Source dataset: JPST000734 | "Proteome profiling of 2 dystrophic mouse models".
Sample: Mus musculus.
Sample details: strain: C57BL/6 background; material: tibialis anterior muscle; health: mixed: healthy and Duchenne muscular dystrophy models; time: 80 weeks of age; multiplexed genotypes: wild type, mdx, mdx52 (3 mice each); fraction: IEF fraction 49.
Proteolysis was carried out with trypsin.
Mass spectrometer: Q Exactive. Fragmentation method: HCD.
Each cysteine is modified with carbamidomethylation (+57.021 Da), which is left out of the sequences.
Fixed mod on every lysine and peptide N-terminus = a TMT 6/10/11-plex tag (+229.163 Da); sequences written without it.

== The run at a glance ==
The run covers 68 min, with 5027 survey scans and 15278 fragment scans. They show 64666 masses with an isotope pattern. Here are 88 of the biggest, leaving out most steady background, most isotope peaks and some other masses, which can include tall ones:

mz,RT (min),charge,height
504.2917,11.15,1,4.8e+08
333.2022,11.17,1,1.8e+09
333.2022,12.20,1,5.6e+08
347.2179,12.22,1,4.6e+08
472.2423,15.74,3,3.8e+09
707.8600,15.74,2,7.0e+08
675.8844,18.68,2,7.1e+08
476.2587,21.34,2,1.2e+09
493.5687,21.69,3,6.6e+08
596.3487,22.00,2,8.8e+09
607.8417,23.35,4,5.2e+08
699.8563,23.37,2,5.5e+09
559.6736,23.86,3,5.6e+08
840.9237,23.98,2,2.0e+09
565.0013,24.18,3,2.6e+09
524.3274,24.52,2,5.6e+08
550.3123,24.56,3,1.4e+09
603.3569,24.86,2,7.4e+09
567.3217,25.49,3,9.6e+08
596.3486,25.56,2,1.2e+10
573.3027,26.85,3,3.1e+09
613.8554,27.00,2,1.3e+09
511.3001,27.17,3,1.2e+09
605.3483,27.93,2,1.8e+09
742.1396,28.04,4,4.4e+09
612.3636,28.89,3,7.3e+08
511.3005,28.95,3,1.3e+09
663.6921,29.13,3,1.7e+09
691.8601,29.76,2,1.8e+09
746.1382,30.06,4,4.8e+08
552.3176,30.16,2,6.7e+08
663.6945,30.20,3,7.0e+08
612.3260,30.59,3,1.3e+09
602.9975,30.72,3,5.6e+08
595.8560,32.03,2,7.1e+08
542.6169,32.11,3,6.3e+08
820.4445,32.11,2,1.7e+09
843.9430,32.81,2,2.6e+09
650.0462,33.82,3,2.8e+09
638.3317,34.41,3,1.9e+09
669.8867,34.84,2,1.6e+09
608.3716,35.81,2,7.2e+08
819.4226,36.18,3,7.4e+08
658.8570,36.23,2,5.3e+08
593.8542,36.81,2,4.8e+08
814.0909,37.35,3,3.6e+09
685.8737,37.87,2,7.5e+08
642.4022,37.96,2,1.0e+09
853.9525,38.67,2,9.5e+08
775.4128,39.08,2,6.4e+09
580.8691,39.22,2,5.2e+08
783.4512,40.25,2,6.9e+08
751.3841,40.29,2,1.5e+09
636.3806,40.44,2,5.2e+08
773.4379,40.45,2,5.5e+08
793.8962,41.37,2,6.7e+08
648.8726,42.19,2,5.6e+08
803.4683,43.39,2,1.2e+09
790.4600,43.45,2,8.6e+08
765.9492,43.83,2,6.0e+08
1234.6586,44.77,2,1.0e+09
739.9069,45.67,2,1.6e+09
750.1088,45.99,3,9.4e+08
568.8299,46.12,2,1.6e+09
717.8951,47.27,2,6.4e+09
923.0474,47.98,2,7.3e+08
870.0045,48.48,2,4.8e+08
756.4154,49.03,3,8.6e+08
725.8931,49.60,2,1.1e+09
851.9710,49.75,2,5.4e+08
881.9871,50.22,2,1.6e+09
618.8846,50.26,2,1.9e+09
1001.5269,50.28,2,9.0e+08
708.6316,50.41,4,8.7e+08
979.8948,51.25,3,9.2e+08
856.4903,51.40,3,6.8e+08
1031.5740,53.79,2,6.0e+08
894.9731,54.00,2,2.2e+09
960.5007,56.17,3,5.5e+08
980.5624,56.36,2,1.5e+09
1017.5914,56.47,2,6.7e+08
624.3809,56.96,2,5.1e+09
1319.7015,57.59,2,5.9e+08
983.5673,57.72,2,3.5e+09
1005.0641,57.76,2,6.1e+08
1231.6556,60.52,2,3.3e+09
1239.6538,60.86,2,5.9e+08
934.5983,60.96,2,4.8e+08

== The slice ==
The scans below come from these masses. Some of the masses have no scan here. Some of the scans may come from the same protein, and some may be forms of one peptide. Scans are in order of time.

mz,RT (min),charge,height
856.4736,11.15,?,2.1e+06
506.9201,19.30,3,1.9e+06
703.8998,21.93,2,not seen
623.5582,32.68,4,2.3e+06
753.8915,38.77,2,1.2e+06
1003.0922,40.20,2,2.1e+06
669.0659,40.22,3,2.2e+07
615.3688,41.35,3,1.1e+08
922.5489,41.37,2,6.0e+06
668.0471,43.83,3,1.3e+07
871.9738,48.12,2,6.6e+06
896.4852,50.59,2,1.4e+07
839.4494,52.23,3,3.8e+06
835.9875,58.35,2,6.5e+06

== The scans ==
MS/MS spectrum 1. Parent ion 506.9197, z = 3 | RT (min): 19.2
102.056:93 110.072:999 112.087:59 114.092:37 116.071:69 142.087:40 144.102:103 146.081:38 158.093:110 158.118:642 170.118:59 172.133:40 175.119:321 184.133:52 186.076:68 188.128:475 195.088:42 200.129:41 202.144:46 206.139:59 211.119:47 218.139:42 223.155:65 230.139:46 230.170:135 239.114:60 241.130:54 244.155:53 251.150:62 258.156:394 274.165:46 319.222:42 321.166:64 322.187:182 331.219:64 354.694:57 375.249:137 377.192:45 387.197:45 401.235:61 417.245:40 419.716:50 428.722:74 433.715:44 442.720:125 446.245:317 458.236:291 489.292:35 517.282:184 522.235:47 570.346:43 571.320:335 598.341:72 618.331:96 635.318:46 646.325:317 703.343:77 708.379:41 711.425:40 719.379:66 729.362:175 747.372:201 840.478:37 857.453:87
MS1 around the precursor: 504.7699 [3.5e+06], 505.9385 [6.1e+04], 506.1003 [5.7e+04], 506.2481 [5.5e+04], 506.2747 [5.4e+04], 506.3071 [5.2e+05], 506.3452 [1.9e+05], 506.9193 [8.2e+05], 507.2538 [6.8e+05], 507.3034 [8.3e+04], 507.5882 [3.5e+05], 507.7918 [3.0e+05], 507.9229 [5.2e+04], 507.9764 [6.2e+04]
What it could be:
  TDAETHLAEM(ox)R (99%)
From: Nuclear mitotic apparatus protein 1 (Numa1, E9Q7G0)
Peaks accounted for:
102.056  immonium E
110.072  immonium H
112.087  immonium R-NH3
158.093  y1-NH3
175.119  y1
230.170  whole tag
258.156  y2-CH4SO
322.187  internal-HLA
331.219  b1
387.197  y3-CH4SO
433.715  b6-H2O++
442.720  b6++
446.245  b2
458.236  y4-CH4SO
489.292  a3
517.282  b3
522.235  y4
571.320  y5-CH4SO
618.331  a4
635.318  y5
646.325  b4
708.379  y6-CH4SO
719.379  a5
729.362  b5-H2O
747.372  b5

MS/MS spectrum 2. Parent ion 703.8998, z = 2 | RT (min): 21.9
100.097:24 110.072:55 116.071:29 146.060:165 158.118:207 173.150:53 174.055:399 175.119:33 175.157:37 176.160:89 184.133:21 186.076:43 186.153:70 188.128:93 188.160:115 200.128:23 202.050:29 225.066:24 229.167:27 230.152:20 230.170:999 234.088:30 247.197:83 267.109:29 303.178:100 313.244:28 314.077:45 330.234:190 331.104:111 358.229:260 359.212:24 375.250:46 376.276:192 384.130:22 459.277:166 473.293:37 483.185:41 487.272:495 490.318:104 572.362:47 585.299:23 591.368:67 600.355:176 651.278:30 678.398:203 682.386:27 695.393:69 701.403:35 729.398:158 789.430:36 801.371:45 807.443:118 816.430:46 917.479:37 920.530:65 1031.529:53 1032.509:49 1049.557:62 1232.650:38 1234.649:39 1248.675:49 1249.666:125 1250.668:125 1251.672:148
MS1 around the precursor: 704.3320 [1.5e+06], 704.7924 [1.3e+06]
What it could be:
  QEIESTNK (99%)
From: Intersectin-1 (Itsn1, Q9Z0R4)
Peaks accounted for:
230.170  whole tag
330.234  a1
358.229  b1
376.276  y1
459.277  a2
473.293  y2-NH3
487.272  b2
490.318  y2
572.362  a3
591.368  y3
600.355  b3
678.398  y4
701.403  a4
729.398  b4
789.430  y5-H2O
807.443  y5
816.430  b5
917.479  b6
920.530  y6
1031.529  b7

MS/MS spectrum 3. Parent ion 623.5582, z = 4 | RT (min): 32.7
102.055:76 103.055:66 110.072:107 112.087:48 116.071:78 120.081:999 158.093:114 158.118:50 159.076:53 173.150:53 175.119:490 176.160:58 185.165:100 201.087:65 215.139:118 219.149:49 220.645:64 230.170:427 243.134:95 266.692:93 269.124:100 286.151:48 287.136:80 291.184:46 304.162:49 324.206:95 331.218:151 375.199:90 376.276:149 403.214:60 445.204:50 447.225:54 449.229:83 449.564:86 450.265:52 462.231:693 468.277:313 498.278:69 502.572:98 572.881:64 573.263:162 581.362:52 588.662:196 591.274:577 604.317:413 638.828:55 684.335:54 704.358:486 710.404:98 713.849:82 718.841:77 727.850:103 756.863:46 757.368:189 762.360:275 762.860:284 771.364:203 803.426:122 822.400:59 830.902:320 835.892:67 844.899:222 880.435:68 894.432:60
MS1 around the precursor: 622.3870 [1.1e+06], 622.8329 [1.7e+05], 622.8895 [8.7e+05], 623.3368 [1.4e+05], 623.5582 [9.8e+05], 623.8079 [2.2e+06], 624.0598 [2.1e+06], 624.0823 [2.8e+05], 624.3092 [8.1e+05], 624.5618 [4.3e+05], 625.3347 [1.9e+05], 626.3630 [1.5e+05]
What it could be:
  THIEQ(deam)RPDCSSFVIESAER (98%)
From: Myosin-binding protein C, fast-type (Mybpc2, Q5XKE0)
Peaks accounted for:
102.055  immonium E
110.072  immonium H
112.087  immonium R-NH3
120.081  immonium F
158.093  y1-NH3
159.076  internal-SA
175.119  y1
201.087  internal-AE
215.139  internal-IE-CO
230.170  whole tag
243.134  internal-IE
286.151  y2-H2O
287.136  y2-NH3
291.184  b3++
304.162  y2
331.218  b1
375.199  y3
403.214  b8+++
445.204  y4-NH3
450.265  b2-H2O
462.231  y4
468.277  b2
498.278  b6++
573.263  y5-H2O
581.362  b3
591.274  y5
604.317  b8++
684.335  b9++
704.358  y6
710.404  b4
718.841  b10-H2O++
727.850  b10++
762.360  b11-H2O++
762.860  b11-H2O++ 13C
771.364  b11++
803.426  y7
835.892  b12-H2O++
844.899  b12++
894.432  b13++

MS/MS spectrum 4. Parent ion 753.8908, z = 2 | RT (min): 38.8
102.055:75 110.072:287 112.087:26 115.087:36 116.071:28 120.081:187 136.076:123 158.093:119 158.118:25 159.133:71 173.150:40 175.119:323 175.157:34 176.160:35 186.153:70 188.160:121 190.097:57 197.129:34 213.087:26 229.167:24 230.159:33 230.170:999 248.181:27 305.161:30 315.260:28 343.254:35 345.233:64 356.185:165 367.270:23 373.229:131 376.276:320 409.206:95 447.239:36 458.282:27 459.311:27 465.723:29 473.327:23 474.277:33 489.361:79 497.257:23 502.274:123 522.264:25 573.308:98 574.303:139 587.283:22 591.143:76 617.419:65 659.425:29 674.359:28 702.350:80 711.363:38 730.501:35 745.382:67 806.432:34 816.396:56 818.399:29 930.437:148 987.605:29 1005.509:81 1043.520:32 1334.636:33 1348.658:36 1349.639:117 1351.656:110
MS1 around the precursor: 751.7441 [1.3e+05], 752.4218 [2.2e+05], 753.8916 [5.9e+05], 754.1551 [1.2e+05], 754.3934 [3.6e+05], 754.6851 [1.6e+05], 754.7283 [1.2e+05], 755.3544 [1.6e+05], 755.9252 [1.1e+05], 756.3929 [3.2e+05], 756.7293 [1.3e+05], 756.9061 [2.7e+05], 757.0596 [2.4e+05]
What it could be:
  E(me)EAENNLAAFR (90%)
From: Desmin (Des, P31001)
Peaks accounted for:
102.055  immonium E
112.087  immonium R-NH3
120.081  immonium F
158.093  y1-NH3
175.119  y1
230.170  whole tag
305.161  y2-NH3
345.233  a1
373.229  b1
447.239  y4-NH3
474.277  a2
502.274  b2
573.308  b3
674.359  y6-NH3
702.350  b4
745.382  precursor-NH3++
816.396  b5
930.437  b6
1005.509  y9
1043.520  b7

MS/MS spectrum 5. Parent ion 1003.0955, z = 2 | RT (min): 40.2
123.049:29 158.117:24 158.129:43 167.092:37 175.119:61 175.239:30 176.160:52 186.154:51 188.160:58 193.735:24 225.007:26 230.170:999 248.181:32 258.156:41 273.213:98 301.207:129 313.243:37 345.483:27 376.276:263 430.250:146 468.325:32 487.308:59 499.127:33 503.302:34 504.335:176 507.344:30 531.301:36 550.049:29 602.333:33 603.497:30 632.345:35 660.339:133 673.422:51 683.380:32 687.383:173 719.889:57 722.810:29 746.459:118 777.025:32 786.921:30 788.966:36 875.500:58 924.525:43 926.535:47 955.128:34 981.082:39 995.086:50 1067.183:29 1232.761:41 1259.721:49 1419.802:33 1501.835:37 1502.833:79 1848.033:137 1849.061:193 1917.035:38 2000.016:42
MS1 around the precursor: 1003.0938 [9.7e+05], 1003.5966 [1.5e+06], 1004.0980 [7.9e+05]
What it could be:
  AETELKELEQK (99%)
From: Myosin-11 (Myh11, O08638)
Peaks accounted for:
230.170  whole tag
273.213  a1
301.207  b1
376.276  y1
430.250  b2
487.308  y2-NH3
503.302  a3
504.335  y2
531.301  b3
632.345  a4
660.339  b4
673.422  y7++
746.459  y4
875.500  y5
1232.761  y6
1259.721  b7
1501.835  b9

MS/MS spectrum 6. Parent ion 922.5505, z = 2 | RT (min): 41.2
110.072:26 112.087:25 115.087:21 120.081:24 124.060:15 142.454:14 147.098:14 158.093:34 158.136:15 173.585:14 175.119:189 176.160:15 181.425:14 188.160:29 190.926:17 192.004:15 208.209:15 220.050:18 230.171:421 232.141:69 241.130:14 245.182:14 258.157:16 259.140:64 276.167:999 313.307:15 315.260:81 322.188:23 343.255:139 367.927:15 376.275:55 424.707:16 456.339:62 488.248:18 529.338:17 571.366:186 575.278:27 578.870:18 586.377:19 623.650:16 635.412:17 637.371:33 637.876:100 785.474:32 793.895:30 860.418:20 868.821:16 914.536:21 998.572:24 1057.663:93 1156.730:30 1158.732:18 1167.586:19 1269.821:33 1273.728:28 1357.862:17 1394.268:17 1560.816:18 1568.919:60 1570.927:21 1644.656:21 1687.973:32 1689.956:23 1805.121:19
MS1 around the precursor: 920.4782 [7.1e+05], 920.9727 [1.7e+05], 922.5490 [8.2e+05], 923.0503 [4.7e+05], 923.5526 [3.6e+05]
What it could be:
  LIDKEVISPDTR (99%)
From: NADH-cytochrome b5 reductase 3 (Cyb5r3, Q9DCN2)
Peaks accounted for:
112.087  immonium R-NH3
158.093  y1-NH3
175.119  y1
230.171  whole tag
258.157  y2-H2O
259.140  y2-NH3
276.167  y2
315.260  a1
343.255  b1
456.339  b2
488.248  y4
571.366  b3
575.278  y5
578.870  b6++
586.377  internal-IDK
635.412  b7++
637.371  y9++
1057.663  b5
1156.730  b6
1269.821  b7
1273.728  y9
1568.919  b10

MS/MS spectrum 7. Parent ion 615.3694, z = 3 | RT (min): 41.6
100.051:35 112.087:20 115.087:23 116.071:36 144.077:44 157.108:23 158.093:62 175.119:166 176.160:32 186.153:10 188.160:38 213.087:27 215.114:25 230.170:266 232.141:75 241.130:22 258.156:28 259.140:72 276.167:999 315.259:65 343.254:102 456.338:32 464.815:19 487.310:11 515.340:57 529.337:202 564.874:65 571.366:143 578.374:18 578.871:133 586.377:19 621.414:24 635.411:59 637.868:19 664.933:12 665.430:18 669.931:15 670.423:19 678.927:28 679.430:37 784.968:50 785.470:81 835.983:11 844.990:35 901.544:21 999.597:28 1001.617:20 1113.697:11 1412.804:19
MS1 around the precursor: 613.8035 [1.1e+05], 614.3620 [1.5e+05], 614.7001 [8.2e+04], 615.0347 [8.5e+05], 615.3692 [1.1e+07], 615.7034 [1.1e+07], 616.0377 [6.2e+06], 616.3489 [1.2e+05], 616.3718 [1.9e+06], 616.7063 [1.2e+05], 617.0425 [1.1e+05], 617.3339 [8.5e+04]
The same neutral mass as scan 6, at another charge and at about the same time. The peaks in common include that scan's b1, b2, b3, b6++, b7++, y1 and y2.
What it could be:
  LIDKEVISPDTR (99%)
From: NADH-cytochrome b5 reductase 3 (Cyb5r3, Q9DCN2)
Peaks accounted for:
112.087  immonium R-NH3
157.108  y1-H2O
158.093  y1-NH3
175.119  y1
213.087  internal-PD
230.170  whole tag
258.156  y2-H2O
259.140  y2-NH3
276.167  y2
315.259  a1
343.254  b1
456.338  b2
464.815  b4++
487.310  internal-KE
529.337  b5++
571.366  b3
578.871  b6++
586.377  internal-IDK
635.411  b7++
678.927  b8++
679.430  b8++ 13C
784.968  b10++
785.470  b10++ 13C

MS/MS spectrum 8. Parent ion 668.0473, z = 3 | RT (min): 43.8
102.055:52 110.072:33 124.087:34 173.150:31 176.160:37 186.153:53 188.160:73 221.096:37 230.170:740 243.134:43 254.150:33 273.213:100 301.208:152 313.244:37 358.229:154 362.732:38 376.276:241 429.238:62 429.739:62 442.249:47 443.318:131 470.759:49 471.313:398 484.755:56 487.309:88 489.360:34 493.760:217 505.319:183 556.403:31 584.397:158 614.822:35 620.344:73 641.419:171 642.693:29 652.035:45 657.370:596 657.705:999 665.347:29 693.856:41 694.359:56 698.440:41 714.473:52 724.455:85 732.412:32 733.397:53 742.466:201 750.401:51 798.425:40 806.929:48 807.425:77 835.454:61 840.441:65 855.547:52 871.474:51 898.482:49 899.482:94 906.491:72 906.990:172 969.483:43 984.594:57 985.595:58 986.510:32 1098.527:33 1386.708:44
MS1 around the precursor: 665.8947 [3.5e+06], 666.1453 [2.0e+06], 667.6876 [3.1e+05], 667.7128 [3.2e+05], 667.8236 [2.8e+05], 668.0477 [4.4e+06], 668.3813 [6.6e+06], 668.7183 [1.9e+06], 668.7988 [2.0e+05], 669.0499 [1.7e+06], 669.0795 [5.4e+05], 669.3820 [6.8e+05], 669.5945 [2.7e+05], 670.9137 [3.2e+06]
What it could be: unassigned

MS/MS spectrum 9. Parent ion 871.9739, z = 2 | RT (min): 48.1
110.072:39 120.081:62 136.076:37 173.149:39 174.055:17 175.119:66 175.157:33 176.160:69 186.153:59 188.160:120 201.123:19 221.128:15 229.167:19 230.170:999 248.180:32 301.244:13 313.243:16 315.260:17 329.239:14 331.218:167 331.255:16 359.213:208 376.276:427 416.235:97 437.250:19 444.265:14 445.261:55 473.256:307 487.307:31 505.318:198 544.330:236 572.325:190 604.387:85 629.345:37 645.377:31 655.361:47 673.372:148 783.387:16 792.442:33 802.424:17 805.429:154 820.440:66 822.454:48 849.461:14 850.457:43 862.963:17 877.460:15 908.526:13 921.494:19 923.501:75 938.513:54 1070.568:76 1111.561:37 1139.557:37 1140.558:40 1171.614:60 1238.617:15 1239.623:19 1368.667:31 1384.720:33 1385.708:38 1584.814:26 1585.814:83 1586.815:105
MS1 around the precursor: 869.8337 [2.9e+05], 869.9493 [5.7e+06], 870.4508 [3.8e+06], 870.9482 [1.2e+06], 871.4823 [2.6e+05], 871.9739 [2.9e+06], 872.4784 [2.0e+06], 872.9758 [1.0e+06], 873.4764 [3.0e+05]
What it could be:
  EGGVTFTW(diox)VEK (90%)
From: Signal transducer and activator of transcription 3 (Stat3, P42227)
Peaks accounted for:
120.081  immonium F
201.123  internal-VT
230.170  whole tag
331.218  a1
359.213  b1
376.276  y1
416.235  b2
445.261  a3
473.256  b3
487.307  y2-H2O
505.318  y2
544.330  a4
572.325  b4
604.387  y3
645.377  a5
655.361  b5-H2O
673.372  b5
792.442  a6
802.424  b6-H2O
805.429  y4-NH3
820.440  b6
822.454  y4
862.963  precursor-H2O++
921.494  b7
923.501  y5
1070.568  y6
1111.561  a8
1139.557  b8
1140.558  b8 13C
1171.614  y7
1238.617  b9
1239.623  b9 13C
1384.720  y10

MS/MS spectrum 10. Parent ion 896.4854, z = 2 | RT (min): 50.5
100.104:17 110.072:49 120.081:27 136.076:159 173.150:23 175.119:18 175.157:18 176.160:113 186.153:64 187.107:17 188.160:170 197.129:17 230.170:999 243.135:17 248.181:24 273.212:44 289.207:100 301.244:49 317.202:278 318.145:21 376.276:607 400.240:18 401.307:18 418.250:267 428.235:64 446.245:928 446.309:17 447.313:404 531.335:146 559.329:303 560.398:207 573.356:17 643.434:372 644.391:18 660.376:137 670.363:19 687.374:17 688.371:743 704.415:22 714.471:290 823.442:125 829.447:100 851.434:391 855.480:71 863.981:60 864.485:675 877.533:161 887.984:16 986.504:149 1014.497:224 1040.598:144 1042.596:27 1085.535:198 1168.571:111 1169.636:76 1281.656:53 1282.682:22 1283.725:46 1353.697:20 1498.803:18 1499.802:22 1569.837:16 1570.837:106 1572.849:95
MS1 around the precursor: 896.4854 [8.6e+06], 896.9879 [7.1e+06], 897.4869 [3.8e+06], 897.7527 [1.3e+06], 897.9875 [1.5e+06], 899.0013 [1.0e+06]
What it could be:
  SEIEYYAM(ox)LAK (99%)
From: Large ribosomal subunit protein eL30 (Rpl30, P62889)
Peaks accounted for:
136.076  immonium Y
230.170  whole tag
243.135  internal-EI
289.207  a1
317.202  b1
376.276  y1
418.250  a2
428.235  b2-H2O
446.245  b2
447.313  y2
531.335  a3
559.329  b3
560.398  y3
643.434  y4-CH4SO
660.376  a4
670.363  b4-H2O
688.371  b4
714.471  y5-CH4SO
823.442  a5
851.434  b5
864.485  precursor-CH4SO++
877.533  y6-CH4SO
986.504  a6
1014.497  b6
1040.598  y7-CH4SO
1085.535  b7
1168.571  b8-CH4SO
1169.636  y8-CH4SO
1281.656  b9-CH4SO

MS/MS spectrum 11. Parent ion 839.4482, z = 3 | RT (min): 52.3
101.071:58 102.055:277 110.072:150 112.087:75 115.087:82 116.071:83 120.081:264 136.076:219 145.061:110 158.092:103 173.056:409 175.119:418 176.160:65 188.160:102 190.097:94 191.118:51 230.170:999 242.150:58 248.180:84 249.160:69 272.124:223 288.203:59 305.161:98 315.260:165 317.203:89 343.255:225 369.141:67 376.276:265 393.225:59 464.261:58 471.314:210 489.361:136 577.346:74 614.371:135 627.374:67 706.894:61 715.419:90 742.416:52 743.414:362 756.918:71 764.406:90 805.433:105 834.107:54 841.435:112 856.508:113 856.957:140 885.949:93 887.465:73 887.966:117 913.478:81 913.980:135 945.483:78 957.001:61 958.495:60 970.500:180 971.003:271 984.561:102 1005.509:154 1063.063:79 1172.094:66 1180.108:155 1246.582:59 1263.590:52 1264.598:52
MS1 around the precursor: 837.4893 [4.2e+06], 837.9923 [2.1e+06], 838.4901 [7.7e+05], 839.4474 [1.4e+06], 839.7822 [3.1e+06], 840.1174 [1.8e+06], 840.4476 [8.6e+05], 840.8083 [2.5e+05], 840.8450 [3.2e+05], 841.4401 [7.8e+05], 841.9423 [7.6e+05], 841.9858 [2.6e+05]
What it could be:
  LQE(me)EIQLREEAENNLAAFR (90%)
From: Desmin (Des, P31001)
Peaks accounted for:
101.071  immonium Q
102.055  immonium E
112.087  immonium R-NH3
120.081  immonium F
158.092  y1-NH3
175.119  y1
230.170  whole tag
305.161  y2-NH3
315.260  a1
343.255  b1
393.225  y3
464.261  y4
471.314  b2
577.346  y5
614.371  b3
627.374  b8++
715.419  a4
743.414  b4
805.433  y7
887.465  y15++
887.966  y15++ 13C
913.478  b13++
913.980  b13++ 13C
970.500  b14++
971.003  b14++ 13C
984.561  b6
1005.509  y9
1246.582  y11-NH3
1263.590  y11
1264.598  y11 13C

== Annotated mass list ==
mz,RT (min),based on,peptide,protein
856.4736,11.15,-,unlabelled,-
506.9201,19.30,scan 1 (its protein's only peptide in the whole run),TDAETHLAEM(ox)R,Numa1 (rests on one peptide)
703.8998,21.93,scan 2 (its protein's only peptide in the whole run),QEIESTNK,Itsn1 (rests on one peptide)
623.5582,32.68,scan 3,THIEQ(deam)RPDCSSFVIESAER,Mybpc2
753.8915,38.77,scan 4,E(me)EAENNLAAFR,Des
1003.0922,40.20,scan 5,AETELKELEQK,Myh11
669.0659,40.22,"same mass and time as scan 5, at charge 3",AETELKELEQK,Myh11
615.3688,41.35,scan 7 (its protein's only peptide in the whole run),LIDKEVISPDTR,Cyb5r3 (rests on one peptide)
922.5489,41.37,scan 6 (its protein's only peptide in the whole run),LIDKEVISPDTR,Cyb5r3 (rests on one peptide)
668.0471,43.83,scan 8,unlabelled,-
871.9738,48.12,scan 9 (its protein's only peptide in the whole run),EGGVTFTW(diox)VEK,Stat3 (rests on one peptide)
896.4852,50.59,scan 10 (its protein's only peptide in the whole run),SEIEYYAM(ox)LAK,Rpl30 (rests on one peptide)
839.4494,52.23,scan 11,LQE(me)EIQLREEAENNLAAFR,Des
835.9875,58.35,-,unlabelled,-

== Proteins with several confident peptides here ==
- Scans 4 and 11: 2 peptides of Desmin (Des, P31001). These scans cover residues 193-211 of its 469 residues.